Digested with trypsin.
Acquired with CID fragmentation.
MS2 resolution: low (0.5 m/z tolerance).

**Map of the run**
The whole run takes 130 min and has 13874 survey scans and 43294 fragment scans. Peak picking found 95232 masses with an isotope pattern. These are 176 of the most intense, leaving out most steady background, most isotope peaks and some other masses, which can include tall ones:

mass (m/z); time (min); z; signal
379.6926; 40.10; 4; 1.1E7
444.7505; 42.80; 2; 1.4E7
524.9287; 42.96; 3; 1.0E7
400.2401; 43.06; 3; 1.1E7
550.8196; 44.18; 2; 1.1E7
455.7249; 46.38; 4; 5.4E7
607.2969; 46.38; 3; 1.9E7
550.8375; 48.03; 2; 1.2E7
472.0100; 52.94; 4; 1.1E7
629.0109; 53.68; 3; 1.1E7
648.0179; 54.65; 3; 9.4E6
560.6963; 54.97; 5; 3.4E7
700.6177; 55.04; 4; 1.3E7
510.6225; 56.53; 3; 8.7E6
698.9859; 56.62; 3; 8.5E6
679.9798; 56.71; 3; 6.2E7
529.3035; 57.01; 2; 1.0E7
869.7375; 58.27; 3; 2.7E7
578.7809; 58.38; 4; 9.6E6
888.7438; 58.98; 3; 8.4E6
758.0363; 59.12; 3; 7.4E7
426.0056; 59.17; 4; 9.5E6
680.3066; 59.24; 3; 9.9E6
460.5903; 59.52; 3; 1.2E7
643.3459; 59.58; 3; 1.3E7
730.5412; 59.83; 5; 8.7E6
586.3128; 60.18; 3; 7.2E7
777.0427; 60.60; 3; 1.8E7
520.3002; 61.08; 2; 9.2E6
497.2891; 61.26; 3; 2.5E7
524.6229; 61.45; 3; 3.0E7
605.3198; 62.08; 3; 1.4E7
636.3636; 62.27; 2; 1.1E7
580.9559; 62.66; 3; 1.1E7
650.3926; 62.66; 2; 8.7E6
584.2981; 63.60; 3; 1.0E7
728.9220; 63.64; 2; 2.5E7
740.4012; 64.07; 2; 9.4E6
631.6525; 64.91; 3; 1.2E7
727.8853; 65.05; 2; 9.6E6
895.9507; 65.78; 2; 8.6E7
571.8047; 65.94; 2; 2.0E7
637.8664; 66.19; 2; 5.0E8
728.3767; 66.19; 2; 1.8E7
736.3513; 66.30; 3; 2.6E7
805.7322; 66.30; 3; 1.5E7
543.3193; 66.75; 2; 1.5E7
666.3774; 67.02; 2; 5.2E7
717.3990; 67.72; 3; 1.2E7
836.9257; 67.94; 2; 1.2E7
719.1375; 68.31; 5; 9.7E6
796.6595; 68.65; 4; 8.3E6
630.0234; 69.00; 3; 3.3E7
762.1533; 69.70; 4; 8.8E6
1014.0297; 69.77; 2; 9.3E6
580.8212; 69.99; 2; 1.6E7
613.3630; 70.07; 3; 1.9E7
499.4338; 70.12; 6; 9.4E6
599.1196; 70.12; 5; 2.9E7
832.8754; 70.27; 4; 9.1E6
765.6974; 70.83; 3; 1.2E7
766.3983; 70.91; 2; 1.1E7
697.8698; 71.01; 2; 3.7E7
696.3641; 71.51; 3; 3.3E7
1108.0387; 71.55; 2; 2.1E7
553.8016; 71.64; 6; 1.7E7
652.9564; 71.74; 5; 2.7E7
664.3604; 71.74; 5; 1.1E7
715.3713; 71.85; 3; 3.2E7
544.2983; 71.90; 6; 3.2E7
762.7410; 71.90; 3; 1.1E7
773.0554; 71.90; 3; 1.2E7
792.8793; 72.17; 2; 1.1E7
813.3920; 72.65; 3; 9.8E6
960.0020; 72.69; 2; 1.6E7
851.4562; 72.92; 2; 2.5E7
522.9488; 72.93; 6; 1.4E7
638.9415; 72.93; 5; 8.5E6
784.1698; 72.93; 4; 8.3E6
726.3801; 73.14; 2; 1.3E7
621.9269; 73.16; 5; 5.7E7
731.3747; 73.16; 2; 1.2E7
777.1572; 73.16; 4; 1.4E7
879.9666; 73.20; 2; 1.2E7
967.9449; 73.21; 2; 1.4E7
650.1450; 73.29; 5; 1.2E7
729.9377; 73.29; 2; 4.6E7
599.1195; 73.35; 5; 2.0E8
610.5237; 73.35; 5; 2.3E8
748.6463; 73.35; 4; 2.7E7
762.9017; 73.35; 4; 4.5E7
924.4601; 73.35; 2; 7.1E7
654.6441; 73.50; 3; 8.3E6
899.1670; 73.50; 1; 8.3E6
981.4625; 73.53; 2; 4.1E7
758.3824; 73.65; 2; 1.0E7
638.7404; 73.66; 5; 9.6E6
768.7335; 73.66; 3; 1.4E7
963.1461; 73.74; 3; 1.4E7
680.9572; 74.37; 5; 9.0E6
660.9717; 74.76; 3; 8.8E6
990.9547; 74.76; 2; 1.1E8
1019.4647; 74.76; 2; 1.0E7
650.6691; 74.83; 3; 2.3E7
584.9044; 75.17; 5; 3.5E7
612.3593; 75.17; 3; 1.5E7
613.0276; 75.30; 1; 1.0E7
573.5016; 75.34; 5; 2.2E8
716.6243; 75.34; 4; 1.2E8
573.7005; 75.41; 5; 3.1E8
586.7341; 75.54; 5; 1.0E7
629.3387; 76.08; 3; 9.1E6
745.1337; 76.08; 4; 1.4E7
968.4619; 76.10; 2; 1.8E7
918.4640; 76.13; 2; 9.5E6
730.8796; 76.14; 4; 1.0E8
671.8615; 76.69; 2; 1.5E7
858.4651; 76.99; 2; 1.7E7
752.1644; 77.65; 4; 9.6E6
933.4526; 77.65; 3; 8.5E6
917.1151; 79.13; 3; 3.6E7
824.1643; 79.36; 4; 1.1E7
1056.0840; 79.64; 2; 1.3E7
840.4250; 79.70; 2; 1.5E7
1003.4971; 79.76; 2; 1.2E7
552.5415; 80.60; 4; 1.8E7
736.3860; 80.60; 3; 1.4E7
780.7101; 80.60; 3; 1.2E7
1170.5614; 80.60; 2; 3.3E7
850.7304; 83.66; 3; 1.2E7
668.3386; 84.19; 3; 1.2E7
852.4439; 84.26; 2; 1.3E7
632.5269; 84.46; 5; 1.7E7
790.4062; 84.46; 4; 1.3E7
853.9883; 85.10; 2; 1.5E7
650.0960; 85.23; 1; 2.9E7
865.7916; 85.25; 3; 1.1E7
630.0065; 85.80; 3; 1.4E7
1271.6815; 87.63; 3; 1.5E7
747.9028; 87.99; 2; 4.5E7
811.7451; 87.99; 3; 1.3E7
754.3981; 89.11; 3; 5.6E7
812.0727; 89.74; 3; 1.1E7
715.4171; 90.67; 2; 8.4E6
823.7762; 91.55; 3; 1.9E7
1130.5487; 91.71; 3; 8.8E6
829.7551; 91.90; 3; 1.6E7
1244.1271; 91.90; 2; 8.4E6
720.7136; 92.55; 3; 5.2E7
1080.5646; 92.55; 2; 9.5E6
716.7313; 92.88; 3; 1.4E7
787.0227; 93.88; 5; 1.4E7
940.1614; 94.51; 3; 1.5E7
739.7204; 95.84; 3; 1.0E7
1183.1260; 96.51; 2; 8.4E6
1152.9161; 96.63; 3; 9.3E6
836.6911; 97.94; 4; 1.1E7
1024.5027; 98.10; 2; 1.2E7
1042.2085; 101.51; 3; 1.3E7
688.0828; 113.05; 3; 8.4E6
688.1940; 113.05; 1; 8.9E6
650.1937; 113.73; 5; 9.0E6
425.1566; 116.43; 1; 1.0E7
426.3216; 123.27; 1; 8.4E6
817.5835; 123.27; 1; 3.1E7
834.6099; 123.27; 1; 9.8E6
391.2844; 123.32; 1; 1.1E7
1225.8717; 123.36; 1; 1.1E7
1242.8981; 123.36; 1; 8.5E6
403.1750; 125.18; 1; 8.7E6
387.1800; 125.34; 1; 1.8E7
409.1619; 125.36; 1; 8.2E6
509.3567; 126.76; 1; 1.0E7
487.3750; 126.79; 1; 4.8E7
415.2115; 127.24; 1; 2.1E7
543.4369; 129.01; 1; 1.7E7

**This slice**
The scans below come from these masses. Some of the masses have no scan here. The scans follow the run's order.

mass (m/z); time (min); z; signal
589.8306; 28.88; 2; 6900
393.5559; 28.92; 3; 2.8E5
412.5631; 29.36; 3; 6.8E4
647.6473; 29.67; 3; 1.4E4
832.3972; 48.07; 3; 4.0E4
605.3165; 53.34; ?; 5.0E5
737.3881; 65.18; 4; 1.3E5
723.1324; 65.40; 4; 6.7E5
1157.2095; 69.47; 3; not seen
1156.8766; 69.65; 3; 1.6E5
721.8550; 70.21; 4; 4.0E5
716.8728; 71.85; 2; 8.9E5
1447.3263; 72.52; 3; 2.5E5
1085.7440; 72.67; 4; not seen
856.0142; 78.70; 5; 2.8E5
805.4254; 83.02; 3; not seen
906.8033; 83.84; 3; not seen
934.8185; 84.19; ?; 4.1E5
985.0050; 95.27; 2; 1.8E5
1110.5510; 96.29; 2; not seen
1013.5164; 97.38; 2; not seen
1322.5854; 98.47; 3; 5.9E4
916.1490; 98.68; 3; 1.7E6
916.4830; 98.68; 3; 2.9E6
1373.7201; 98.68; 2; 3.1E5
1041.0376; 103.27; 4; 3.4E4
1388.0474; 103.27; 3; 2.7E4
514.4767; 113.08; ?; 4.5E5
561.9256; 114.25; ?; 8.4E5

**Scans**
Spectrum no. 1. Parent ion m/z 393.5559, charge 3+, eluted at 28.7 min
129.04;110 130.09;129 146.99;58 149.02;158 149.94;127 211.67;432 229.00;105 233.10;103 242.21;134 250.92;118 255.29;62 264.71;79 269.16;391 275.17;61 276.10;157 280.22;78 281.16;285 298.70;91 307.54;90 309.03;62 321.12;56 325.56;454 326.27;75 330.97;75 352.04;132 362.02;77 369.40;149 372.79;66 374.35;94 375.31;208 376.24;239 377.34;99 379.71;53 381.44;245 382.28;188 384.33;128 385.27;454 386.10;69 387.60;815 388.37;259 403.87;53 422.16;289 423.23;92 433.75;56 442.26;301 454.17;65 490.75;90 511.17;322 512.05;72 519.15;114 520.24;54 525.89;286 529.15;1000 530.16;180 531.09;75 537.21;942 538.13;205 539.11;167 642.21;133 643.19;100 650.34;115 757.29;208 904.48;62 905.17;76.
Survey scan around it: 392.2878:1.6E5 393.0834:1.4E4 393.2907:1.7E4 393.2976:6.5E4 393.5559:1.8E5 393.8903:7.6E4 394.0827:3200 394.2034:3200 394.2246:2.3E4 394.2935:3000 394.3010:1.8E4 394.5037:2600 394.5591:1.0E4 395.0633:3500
Assigned peaks: b5 at 529.15; y4 at 537.21; p-H2O^3+ at 387.60; y5^2+ at 325.56; b3 at 385.27; y4^2+ at 269.16; b4 at 442.26; y3 at 422.16; b7 at 757.29; y4 iso1 at 538.13; b5 iso1 at 530.16; y6^2+ at 369.40; a2 at 242.21; b6 at 642.21; y5 at 650.34; a1 or y1-H2O at 129.04; y3 iso1 at 423.23; b3 iso1 at 386.10; b8 at 904.48; y2 at 275.17; y1 at 146.99
Potential peptides: {"RIDGSLDFKK": "99%"}

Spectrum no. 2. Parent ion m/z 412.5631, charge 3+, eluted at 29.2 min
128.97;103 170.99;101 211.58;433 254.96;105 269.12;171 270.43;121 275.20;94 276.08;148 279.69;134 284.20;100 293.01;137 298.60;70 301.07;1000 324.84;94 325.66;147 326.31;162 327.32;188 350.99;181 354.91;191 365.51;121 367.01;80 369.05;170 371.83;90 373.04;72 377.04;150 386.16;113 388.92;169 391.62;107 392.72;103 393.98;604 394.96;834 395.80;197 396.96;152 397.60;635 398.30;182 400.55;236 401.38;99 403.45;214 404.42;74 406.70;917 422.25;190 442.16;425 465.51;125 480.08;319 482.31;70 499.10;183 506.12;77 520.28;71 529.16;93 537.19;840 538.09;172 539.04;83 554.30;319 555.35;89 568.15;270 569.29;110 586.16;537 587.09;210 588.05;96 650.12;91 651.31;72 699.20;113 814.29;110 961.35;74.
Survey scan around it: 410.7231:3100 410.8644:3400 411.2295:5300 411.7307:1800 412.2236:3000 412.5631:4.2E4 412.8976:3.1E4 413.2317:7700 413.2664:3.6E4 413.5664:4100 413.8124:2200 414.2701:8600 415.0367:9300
Relative to scan 1, the neutral mass is about 57.02 Da heavier. Recurring here: that scan's y2, y3, y4, y4^2+, y5, y5^2+ and y6^2+. Moved by the same mass: scan 1's b3 to 442.16, b4 to 499.10, b5 to 586.16, b6 to 699.20, b7 to 814.29.
Assigned peaks: p-H2O^3+ at 406.70; y4 at 537.19; y7^2+ at 397.60; b5 at 586.16; y3^2+ or y5-H2O^3+ at 211.58; b3 at 442.16; b5 iso1 at 587.09; y3 at 422.25; b2 at 327.32; b4 at 499.10; y4 iso1 at 538.09; y4^2+ at 269.12; y6^2+ at 369.05; y5^2+ at 325.66; b6 at 699.20; b7 at 814.29; y1-H2O at 128.97; y2 at 275.20; y5 at 650.12; b8 at 961.35; y4-NH3 at 520.28; b4-NH3 at 482.31
Potential peptides: {"[+57.0215]-RIDGSLDFKK": "60%", "RID[+57.0215]GSLDFKK": "5%"}
Positional isomers that this scan does not fully resolve.

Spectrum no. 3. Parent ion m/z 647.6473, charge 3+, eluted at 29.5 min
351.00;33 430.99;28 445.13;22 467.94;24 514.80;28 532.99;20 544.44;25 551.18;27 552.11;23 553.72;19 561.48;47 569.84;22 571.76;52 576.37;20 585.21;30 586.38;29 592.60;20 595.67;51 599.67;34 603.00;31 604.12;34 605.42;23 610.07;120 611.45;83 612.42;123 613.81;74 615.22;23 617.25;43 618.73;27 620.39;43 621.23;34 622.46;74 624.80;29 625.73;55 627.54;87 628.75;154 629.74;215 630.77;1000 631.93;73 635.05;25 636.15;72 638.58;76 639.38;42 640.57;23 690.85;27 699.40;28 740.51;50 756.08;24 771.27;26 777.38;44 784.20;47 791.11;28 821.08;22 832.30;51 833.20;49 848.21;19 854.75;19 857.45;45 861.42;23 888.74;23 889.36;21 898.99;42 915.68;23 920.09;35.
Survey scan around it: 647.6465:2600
Assigned peaks: y15^3+ at 610.07; y7 at 861.42
Potential peptides: {"LNFSHGTH[+57.0215]EYHAETIK": "40%", "LNFSH[+57.0215]GTHEYHAETIK": "15%", "LNFSHGTHE[+57.0215]YHAETIK": "15%"}
Positional isomers that this scan does not fully resolve.

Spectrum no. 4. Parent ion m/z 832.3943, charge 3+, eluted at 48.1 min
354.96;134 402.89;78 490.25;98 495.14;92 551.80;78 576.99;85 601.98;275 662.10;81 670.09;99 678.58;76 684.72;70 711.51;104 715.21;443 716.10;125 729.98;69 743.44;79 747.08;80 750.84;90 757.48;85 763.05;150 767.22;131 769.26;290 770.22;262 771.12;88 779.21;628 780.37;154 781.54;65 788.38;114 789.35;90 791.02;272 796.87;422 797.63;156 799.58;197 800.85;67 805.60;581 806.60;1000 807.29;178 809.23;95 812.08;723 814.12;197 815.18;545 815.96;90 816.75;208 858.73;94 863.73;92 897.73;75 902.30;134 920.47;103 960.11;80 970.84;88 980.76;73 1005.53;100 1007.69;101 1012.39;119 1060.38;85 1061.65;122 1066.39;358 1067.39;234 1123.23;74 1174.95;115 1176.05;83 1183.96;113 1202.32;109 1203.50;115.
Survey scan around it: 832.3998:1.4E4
Assigned peaks: -
Potential peptides: unknown

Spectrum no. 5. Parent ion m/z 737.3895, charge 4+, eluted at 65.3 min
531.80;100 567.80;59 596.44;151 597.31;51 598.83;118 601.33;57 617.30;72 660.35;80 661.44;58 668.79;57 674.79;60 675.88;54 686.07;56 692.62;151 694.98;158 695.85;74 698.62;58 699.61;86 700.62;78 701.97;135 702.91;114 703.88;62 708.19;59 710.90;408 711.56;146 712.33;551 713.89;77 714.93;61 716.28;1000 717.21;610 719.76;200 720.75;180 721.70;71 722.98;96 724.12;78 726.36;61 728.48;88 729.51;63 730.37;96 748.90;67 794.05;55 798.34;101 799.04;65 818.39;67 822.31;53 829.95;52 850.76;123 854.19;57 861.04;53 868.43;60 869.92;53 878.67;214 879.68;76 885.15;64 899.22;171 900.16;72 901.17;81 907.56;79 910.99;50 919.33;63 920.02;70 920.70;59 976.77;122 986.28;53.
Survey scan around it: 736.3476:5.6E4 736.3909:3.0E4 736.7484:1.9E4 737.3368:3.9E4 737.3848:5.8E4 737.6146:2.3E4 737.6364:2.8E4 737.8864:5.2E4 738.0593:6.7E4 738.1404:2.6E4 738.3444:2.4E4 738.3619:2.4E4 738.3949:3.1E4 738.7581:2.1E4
Assigned peaks: y16^2+ at 878.67; b10^2+ at 596.44; b9^2+ at 531.80; y6-NH3 or b13^2+ at 730.37; y7 at 818.39; b8 at 868.43
Potential peptides: {"RLEGELVAH[+57.0215]EPAVQNVLDTAESLRDK": "20%", "[+57.0215]-RLEGELVAHEPAVQNVLDTAESLRDK": "5%", "RLEGELVAHE[+57.0215]PAVQNVLDTAESLRDK": "5%"}
Positional isomers that this scan does not fully resolve.

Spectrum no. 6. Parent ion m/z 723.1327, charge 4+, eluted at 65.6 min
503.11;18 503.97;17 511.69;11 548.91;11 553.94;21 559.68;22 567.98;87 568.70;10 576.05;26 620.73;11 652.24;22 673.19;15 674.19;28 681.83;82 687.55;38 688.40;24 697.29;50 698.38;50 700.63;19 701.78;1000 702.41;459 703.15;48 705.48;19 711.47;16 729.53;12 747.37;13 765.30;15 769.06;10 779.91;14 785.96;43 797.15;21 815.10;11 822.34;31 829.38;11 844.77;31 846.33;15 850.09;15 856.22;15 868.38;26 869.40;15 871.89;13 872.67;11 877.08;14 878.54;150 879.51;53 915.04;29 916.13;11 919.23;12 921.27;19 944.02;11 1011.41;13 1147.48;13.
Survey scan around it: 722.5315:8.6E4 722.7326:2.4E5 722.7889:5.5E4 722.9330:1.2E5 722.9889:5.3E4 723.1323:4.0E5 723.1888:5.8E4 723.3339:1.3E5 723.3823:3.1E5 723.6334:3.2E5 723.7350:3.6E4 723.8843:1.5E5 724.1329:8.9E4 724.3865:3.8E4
Assigned peaks: b13^2+ at 701.78; y16^2+ at 878.54; b10^2+ at 567.98; b6 at 698.38; b15^2+ at 822.34; b8 at 868.38; b8 iso1 at 869.40
Potential peptides: {"RLEGELVAHEPAVQNVLDTAESLRDK": "99%"}

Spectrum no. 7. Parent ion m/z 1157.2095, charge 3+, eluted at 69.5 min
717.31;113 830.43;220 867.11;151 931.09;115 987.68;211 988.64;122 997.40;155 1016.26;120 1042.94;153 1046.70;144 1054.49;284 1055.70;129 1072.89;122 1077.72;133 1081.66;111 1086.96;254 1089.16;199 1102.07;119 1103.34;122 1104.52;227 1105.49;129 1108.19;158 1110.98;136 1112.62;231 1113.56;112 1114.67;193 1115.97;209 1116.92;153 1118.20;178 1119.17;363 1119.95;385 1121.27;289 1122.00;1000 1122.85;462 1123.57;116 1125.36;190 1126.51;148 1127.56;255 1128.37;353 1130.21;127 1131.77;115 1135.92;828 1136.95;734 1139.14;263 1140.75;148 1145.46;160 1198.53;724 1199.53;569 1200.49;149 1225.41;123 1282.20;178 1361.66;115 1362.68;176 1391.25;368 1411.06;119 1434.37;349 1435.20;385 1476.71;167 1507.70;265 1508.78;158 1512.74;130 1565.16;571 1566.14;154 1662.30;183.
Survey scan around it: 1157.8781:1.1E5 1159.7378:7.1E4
Assigned peaks: b19^2+ at 1135.92; y12 at 1198.53; y28^2+ at 1565.16; y12 iso1 at 1199.53; y30^3+ at 1119.17; y26^2+ at 1434.37; b18^2+ at 1054.49; y27^2+ at 1507.70; y8 at 830.43; y18^2+ at 987.68; y20^2+ at 1115.97; y23^2+ at 1282.20; y16^2+ at 867.11; y13 at 1361.66; y17^2+ at 931.09; y7 at 717.31
Potential peptides: {"NPENFSGC[+57.0215]DFAQQIQKENYPSAILQAQAGDK picked at isotope +1": "70%", "NPENFSGC[+57.0215]DFAQQ[+0.9840]IQKENYPSAILQAQAGDK": "5%", "NPENFSGC[+57.0215]DFAQ[+0.9840]QIQKENYPSAILQAQAGDK": "5%"}

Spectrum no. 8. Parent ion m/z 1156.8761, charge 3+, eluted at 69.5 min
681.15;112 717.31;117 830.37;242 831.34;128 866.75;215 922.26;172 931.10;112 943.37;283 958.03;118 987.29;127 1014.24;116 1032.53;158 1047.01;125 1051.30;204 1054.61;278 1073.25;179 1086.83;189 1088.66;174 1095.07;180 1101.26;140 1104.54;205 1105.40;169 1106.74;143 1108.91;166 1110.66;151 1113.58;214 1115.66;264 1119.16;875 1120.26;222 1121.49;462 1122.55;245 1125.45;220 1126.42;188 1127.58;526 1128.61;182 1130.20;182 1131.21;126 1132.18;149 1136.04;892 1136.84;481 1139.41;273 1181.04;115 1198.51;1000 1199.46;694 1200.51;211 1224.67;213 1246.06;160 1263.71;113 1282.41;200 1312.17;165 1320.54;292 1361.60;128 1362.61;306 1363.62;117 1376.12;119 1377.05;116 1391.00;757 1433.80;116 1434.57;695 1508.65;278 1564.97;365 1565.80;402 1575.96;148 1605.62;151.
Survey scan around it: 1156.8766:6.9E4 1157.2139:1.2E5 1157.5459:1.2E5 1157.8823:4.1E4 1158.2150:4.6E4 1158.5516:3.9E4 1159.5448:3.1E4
Assigned peaks: y12 at 1198.51; b19^2+ at 1136.04; y30^3+ at 1119.16; y25^2+ at 1391.00; y26^2+ at 1434.57; y12 iso1 at 1199.46; y28^2+ at 1564.97; y24^2+ at 1362.61; y9 at 943.37; b18^2+ at 1054.61; y20^2+ at 1115.66; y8 at 830.37; y16^2+ at 866.75; y22^2+ at 1224.67; y19^2+ at 1051.30; y23^2+ at 1282.41; b28^2+ at 1575.96; y13 at 1361.60; y8 iso1 at 831.34; y18^2+ at 987.29; y7 at 717.31; b22^2+ at 1263.71; y17^2+ at 931.10
Potential peptides: {"NPENFSGC[+57.0215]DFAQQIQKENYPSAILQAQAGDK": "99%"}

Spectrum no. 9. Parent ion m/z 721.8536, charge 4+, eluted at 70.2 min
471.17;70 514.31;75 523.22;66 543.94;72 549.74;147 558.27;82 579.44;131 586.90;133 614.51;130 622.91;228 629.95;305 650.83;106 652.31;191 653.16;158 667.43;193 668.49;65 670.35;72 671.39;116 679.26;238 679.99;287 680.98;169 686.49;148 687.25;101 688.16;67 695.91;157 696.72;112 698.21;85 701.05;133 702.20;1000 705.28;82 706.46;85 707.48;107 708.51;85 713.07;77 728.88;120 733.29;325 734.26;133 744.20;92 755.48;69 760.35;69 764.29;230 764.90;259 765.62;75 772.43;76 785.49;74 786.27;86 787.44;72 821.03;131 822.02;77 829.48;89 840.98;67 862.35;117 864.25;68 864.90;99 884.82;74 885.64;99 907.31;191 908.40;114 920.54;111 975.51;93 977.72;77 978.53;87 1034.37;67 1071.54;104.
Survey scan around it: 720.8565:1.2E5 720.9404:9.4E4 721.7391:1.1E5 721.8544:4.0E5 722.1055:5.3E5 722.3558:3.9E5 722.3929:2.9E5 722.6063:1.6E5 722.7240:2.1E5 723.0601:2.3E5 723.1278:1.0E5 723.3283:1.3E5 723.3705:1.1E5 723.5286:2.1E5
Assigned peaks: -
Potential peptides: none found

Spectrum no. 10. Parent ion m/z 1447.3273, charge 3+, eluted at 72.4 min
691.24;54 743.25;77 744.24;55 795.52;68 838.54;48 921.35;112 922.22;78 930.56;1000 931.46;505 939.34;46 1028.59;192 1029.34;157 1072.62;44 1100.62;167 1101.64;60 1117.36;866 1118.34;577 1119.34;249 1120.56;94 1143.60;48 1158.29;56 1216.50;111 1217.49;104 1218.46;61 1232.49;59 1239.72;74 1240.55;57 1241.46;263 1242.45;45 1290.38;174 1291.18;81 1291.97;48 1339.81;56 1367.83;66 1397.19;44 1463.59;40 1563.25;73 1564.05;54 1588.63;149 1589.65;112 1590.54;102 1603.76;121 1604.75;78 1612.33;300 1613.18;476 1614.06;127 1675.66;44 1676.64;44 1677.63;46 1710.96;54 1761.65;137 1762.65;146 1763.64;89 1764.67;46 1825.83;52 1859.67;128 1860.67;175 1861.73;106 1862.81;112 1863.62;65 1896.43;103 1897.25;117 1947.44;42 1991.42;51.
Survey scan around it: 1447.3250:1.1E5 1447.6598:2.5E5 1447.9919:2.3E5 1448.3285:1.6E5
Assigned peaks: y17^2+ at 930.56; y10 at 1117.36; y10 iso1 at 1118.34; b29^2+ at 1612.33; b22^2+ at 1241.46; y19^2+ at 1028.59; y17 iso1 at 1860.67; y24^2+ at 1290.38; y21^2+ at 1100.62; y14 at 1588.63; y16 at 1762.65; b15 at 1761.65; y17 at 1859.67; y14 iso1 at 1589.65; y8 at 921.35; y11 at 1216.50; y11 iso1 at 1217.49; y16 iso1 at 1763.64; y8 iso1 at 922.22; y23^2+ at 1239.72; y25^2+ at 1339.81; y6 at 691.24; b36^2+ at 1991.42; b7 at 939.34; y15 at 1675.66; y26^2+ at 1397.19; y15 iso1 at 1676.64
Potential peptides: {"[+57.0215]-VEYTPYEEGVHSVDVTYDGSPVPSSPFQVPVTEGC[+57.0215]DPSR": "30%"}

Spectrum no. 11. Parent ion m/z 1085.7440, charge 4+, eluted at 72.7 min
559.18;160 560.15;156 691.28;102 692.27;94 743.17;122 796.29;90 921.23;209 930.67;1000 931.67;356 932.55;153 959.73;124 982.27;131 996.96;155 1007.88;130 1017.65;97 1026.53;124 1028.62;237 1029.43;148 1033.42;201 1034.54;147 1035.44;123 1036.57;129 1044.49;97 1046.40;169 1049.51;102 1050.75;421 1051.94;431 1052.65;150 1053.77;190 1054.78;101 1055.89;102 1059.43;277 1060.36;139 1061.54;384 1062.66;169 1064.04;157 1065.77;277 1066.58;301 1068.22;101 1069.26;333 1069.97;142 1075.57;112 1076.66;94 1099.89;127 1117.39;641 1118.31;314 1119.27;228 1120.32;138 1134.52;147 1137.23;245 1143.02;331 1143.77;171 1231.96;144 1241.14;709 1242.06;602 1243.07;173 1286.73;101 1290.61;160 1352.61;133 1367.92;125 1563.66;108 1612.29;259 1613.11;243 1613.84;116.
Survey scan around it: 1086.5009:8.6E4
Assigned peaks: -
Potential peptides: no peptide assigned

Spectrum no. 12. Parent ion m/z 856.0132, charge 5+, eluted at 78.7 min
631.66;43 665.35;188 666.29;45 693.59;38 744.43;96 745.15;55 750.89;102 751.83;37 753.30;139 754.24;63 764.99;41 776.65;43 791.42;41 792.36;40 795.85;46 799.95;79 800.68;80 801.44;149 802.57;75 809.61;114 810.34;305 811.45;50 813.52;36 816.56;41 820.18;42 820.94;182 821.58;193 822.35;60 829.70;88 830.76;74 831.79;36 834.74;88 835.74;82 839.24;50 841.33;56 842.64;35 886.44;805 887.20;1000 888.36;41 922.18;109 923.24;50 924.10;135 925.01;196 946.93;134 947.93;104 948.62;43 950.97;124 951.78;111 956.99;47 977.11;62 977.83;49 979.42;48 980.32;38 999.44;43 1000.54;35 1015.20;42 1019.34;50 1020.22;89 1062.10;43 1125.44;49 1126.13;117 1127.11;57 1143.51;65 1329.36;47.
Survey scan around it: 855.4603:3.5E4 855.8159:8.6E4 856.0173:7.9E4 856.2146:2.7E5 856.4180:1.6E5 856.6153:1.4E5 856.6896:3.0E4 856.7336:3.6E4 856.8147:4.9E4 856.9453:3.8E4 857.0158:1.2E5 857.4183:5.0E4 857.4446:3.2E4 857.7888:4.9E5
Assigned peaks: b8-H2O or y21^3+ at 886.44; b15^2+ at 810.34; b14^2+ at 753.30; y15^2+ at 946.93; y18^3+ at 750.89; b19^2+ at 1062.10
Potential peptides: {"NSC[+57.0215]ISGERGEEQSAIPYFPFIPDQPFRVEILC[+57.0215]EHPR picked at isotope +1": "70%"}

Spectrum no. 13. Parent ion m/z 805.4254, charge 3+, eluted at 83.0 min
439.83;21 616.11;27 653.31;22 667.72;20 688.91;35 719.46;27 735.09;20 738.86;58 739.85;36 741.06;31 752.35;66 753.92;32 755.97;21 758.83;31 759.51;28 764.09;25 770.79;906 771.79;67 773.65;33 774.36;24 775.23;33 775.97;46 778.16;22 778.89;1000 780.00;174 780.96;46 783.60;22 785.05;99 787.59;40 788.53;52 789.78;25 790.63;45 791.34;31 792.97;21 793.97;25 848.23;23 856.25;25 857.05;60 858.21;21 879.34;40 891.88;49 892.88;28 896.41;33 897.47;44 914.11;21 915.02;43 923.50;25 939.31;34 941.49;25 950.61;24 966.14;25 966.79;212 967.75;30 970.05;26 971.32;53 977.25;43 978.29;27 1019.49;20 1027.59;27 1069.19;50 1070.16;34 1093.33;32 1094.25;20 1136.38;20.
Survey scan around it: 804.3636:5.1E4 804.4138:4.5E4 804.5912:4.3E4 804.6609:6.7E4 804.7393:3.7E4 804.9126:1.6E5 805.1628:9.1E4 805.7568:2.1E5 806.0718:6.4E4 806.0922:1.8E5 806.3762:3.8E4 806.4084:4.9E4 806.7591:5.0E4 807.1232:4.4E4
Assigned peaks: y7 at 759.51
Potential peptides: {"[+57.0215]-RYNEDLELEDAIHTAILTLK": "30%"}

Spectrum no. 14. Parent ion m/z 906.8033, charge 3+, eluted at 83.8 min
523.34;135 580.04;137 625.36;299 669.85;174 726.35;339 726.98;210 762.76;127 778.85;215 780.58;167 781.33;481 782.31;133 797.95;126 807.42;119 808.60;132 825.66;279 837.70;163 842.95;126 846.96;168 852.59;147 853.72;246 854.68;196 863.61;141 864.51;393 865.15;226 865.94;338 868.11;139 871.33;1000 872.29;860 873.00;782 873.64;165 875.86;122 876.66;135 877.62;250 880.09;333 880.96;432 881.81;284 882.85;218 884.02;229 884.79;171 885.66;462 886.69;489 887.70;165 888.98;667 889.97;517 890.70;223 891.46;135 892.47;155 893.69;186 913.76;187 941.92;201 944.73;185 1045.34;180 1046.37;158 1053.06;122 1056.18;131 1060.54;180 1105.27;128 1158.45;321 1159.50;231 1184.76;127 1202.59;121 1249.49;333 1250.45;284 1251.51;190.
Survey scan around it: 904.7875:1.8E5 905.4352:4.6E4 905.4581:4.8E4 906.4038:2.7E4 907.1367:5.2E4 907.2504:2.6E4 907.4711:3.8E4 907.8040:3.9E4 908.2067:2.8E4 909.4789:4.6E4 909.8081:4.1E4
Assigned peaks: -
Potential peptides: not identified

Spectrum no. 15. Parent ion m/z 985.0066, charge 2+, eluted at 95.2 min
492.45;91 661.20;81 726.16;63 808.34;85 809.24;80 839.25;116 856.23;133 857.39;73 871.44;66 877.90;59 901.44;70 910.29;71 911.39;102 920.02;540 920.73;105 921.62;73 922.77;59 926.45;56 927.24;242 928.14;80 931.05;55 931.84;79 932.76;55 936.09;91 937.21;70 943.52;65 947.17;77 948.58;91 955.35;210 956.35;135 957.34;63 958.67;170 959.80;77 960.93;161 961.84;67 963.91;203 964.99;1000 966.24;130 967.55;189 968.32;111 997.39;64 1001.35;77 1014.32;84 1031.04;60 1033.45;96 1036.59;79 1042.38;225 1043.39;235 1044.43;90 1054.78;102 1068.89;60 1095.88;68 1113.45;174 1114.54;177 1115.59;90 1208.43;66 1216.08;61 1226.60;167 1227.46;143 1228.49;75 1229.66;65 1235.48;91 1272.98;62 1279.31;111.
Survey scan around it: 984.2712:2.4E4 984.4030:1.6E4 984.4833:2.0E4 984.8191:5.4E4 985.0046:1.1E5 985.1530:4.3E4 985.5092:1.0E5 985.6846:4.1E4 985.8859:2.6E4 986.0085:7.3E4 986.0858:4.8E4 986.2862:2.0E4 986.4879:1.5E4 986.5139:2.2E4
Assigned peaks: b10 at 927.24; y9 at 1042.38; y8 at 955.35; y10 at 1113.45; y11 at 1226.60; y11 iso1 at 1227.46; y8 iso1 at 956.35; b9 at 856.23; b9-NH3 at 839.25; y7 at 808.34; b11 at 1014.32; y6 at 661.20; b10 iso1 at 928.14; b9 iso1 at 857.39; b10-NH3 at 910.29; y11-H2O at 1208.43; b11-NH3 at 997.39; b8-NH3 at 726.16
Potential peptides: {"NNAASEGVLASFFNSLLSK": "90%"}

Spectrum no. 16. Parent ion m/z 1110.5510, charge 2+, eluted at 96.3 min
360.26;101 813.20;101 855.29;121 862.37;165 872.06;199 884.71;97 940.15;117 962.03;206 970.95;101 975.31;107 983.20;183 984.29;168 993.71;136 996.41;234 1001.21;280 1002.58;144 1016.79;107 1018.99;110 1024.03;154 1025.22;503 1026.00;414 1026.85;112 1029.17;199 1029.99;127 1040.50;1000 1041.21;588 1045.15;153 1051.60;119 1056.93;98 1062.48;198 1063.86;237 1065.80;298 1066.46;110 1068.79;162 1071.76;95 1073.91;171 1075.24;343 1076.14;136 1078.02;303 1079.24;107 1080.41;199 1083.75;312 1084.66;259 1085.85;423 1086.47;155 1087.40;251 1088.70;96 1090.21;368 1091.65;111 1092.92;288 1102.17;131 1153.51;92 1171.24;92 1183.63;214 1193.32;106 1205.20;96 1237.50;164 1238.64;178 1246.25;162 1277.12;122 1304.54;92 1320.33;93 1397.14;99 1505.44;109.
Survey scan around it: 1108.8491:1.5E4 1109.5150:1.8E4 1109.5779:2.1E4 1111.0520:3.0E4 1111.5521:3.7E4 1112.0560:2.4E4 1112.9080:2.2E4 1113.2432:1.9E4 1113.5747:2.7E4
Assigned peaks: y10 at 1090.21; y8 at 862.37; y11 at 1237.50; y9 at 975.31; y4 at 360.26
Potential peptides: {"[+57.0215]-IPESGGDNGVFDIFELIGGAR": "40%"}

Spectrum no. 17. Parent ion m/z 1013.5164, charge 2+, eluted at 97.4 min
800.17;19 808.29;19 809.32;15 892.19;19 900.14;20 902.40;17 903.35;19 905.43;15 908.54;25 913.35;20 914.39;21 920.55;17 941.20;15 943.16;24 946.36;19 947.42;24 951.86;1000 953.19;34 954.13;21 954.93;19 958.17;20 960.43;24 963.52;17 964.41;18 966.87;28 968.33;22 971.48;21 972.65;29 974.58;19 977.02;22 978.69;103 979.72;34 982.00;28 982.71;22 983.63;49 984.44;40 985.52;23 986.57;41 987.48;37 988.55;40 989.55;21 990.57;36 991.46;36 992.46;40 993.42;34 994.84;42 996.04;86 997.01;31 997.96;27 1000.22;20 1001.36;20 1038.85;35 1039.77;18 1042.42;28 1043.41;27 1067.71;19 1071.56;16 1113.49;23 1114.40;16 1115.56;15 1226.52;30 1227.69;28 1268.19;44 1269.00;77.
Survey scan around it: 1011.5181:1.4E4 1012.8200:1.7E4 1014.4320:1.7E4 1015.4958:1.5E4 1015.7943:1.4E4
Assigned peaks: y11 at 1226.52; y9 at 1042.42; y11 iso1 at 1227.69; y10 at 1113.49; y10 iso1 at 1114.40
Potential peptides: {"[+57.0215]-NNAASEGVLASFFNSLLSK": "35%"}

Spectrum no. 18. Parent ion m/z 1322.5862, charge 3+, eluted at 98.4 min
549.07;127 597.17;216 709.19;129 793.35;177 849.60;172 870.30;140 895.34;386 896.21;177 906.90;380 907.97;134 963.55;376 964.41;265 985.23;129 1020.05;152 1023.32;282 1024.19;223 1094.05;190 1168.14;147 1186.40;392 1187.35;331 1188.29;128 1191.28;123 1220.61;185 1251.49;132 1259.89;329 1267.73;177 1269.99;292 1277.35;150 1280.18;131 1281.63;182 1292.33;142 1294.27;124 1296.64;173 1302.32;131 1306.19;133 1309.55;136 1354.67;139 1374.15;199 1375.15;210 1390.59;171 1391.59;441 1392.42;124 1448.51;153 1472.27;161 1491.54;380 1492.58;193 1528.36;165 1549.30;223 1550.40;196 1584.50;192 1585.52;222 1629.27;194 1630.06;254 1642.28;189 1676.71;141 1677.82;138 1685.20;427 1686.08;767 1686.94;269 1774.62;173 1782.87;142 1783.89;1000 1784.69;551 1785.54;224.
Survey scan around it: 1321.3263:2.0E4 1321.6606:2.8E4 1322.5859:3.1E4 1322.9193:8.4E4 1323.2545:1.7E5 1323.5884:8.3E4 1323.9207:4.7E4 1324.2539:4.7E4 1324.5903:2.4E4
Assigned peaks: y29^2+ at 1685.20; y10 at 1186.40; y8 at 895.34; y26^2+ at 1491.54; y16^2+ at 906.90; y17^2+ at 963.55; y10 iso1 at 1187.35; y22^2+ at 1259.89; y9 at 1023.32; y9 iso1 at 1024.19; y14 iso1 at 1585.52; b6 at 597.17; y24^2+ at 1374.15; b28^2+ at 1629.27; y14 at 1584.50; y8 iso1 at 896.21; y15^2+ at 849.60; b25^2+ at 1390.59; b26^2+ at 1472.27; b13 at 1448.51; y18^2+ at 1020.05; b23^2+ at 1277.35; b8 at 870.30; b9 at 985.23; y7 at 709.19; y6 at 549.07
Potential peptides: {"ATEVPVSWDSFNN[+0.9840]GDC[+57.0215]FILDLGNNIYQWC[+57.0215]GSGSNK": "65%", "ATEVPVSWDSFN[+0.9840]NGDC[+57.0215]FILDLGNNIYQWC[+57.0215]GSGSNK": "15%"}
Positional isomers that this scan does not fully resolve.

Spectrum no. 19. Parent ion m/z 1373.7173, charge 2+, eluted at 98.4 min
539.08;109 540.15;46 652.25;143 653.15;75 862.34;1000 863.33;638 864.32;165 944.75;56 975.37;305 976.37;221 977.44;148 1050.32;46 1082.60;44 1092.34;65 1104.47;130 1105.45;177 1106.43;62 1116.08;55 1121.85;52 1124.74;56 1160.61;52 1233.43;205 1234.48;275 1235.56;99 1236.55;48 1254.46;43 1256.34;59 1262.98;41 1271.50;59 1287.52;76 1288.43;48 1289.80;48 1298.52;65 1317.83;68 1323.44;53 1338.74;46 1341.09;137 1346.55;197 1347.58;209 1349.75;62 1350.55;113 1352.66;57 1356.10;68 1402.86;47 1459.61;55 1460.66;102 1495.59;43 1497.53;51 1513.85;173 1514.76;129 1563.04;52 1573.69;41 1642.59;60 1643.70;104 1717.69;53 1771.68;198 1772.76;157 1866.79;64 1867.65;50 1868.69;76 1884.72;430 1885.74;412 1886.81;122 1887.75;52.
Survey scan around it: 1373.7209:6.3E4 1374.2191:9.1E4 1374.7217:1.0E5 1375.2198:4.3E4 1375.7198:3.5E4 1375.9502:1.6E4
Assigned peaks: y7 at 862.34; y7 iso1 at 863.33; b16 at 1884.72; b16 iso1 at 1885.74; y8 at 975.37; y8 iso1 at 976.37; y11 iso1 at 1347.58; y10 at 1233.43; b15 at 1771.68; y11 at 1346.55; b15 iso1 at 1772.76; y5 at 652.25; y9 at 1104.47; y4 at 539.08; b11 at 1287.52; y5 iso1 at 653.15; b16-H2O at 1866.79; b14 at 1642.59; y12 at 1459.61; b16-H2O iso1 at 1867.65; b11 iso1 at 1288.43; y4 iso1 at 540.15; b13-H2O at 1495.59
Potential peptides: {"AQIVFEDLNQELLEELPILYNSR": "90%"}

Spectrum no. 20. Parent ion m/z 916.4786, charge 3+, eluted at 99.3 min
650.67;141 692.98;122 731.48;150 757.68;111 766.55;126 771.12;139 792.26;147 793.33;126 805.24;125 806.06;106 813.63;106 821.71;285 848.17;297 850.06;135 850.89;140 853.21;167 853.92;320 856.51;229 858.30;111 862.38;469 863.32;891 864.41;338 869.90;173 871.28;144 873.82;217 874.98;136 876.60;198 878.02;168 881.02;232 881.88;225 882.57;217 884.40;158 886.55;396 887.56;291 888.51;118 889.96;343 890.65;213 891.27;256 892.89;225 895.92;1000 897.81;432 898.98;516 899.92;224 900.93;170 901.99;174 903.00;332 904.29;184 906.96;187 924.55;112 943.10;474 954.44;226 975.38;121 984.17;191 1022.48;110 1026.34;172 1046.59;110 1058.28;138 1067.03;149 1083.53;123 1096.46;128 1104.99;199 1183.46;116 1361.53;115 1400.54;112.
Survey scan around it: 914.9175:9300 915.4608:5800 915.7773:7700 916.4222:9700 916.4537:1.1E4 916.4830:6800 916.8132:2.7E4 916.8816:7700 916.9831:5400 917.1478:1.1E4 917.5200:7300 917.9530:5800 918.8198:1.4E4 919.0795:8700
Assigned peaks: b16^2+ at 943.10; y7 at 862.38; b15^2+ at 886.55; y8 at 975.38; b13^2+ at 757.68
Potential peptides: {"AQIVFEDLNQELLEELPILYNSR picked at isotope +1": "25%", "AQIVFEDLNQELLEELPILYN[+0.9840]SR": "15%"}
The extra dalton could be deamidation or an isotope peak.

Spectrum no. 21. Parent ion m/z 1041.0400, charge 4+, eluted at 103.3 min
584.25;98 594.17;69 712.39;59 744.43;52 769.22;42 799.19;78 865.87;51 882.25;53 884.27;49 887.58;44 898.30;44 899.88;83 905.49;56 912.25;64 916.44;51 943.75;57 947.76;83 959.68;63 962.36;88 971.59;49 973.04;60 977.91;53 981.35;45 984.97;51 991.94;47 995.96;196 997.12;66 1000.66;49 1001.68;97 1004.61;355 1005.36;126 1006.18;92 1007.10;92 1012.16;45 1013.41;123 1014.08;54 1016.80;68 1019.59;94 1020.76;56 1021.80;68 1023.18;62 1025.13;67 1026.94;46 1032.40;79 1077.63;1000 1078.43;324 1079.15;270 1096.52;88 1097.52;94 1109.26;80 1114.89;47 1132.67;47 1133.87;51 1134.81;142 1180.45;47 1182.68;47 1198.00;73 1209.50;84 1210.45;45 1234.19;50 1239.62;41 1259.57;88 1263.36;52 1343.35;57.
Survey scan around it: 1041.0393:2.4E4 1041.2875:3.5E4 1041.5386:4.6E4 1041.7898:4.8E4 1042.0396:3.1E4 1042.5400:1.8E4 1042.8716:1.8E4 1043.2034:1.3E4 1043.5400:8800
Assigned peaks: y19^2+ at 1077.63; b18^2+ at 1004.61; y5 at 584.25; b10 at 1096.52; b11 at 1209.50; y21^2+ at 1198.00; y6 at 712.39; b11 iso1 at 1210.45; b7 at 769.22
Potential peptides: {"DVLVTQLLDVLNNEEAQLPDPAIEDQGQEYVQPILNK": "90%"}

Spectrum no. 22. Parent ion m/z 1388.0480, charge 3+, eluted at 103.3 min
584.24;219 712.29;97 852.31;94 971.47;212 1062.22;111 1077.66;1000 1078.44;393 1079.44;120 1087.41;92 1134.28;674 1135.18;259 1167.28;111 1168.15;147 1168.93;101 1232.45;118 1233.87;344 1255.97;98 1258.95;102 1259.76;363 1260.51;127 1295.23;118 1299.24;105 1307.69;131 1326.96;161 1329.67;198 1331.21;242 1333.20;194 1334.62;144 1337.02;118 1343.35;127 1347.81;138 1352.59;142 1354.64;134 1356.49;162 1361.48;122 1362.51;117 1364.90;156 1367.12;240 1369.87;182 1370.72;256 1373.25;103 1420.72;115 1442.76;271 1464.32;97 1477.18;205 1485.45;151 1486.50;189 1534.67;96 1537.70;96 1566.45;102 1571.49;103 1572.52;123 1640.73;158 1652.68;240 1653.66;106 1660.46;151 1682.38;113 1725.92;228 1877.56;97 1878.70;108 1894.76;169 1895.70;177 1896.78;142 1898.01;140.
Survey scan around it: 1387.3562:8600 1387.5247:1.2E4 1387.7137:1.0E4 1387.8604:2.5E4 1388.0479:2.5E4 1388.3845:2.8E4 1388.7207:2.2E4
Assigned peaks: y19^2+ at 1077.66; y20^2+ at 1134.28; y22^2+ at 1233.87; y5 at 584.24; y17^2+ at 971.47; y26^2+ at 1477.18; b34^2+ or b17 at 1894.76; y29^2+ at 1640.73; b13-NH3 at 1420.72; b25^2+ at 1373.25; y6 at 712.29
Potential peptides: {"DVLVTQLLDVLNNEEAQLPDPAIEDQGQEYVQPILNK picked at isotope +1": "45%", "DVLVTQLLDVLN[+0.9840]NEEAQLPDPAIEDQGQEYVQPILNK": "20%", "DVLVTQLLDVLNN[+0.9840]EEAQLPDPAIEDQGQEYVQPILNK": "15%"}
The extra dalton could be deamidation or an isotope peak.

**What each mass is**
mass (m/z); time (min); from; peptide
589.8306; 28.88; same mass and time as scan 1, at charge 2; RIDGSLDFKK
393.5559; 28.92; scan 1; RIDGSLDFKK
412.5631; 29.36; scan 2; [+57.0215]-RIDGSLDFKK (uncertain)
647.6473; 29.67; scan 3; LNFSHGTH[+57.0215]EYHAETIK (only a guess)
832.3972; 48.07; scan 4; unassigned
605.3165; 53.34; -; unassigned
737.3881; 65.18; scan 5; RLEGELVAH[+57.0215]EPAVQNVLDTAESLRDK (only a guess)
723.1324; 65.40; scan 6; RLEGELVAHEPAVQNVLDTAESLRDK
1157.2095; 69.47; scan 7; NPENFSGC[+57.0215]DFAQQIQKENYPSAILQAQAGDK picked at isotope +1 (modification uncertain)
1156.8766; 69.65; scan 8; NPENFSGC[+57.0215]DFAQQIQKENYPSAILQAQAGDK
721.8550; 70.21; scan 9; unassigned
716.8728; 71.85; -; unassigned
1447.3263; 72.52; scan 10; [+57.0215]-VEYTPYEEGVHSVDVTYDGSPVPSSPFQVPVTEGC[+57.0215]DPSR (only a guess)
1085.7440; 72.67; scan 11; unassigned
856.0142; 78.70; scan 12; NSC[+57.0215]ISGERGEEQSAIPYFPFIPDQPFRVEILC[+57.0215]EHPR picked at isotope +1 (uncertain)
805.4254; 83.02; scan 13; [+57.0215]-RYNEDLELEDAIHTAILTLK (only a guess)
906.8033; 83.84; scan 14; unassigned
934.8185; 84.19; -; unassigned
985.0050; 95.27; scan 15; NNAASEGVLASFFNSLLSK
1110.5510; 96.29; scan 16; [+57.0215]-IPESGGDNGVFDIFELIGGAR (only a guess)
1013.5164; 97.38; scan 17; [+57.0215]-NNAASEGVLASFFNSLLSK (only a guess)
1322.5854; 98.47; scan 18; ATEVPVSWDSFNN[+0.9840]GDC[+57.0215]FILDLGNNIYQWC[+57.0215]GSGSNK (uncertain)
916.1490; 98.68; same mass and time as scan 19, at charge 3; AQIVFEDLNQELLEELPILYNSR
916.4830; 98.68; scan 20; AQIVFEDLNQELLEELPILYNSR picked at isotope +1 (only a guess)
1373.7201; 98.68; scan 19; AQIVFEDLNQELLEELPILYNSR
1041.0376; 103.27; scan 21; DVLVTQLLDVLNNEEAQLPDPAIEDQGQEYVQPILNK
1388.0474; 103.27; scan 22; DVLVTQLLDVLNNEEAQLPDPAIEDQGQEYVQPILNK picked at isotope +1 (uncertain)
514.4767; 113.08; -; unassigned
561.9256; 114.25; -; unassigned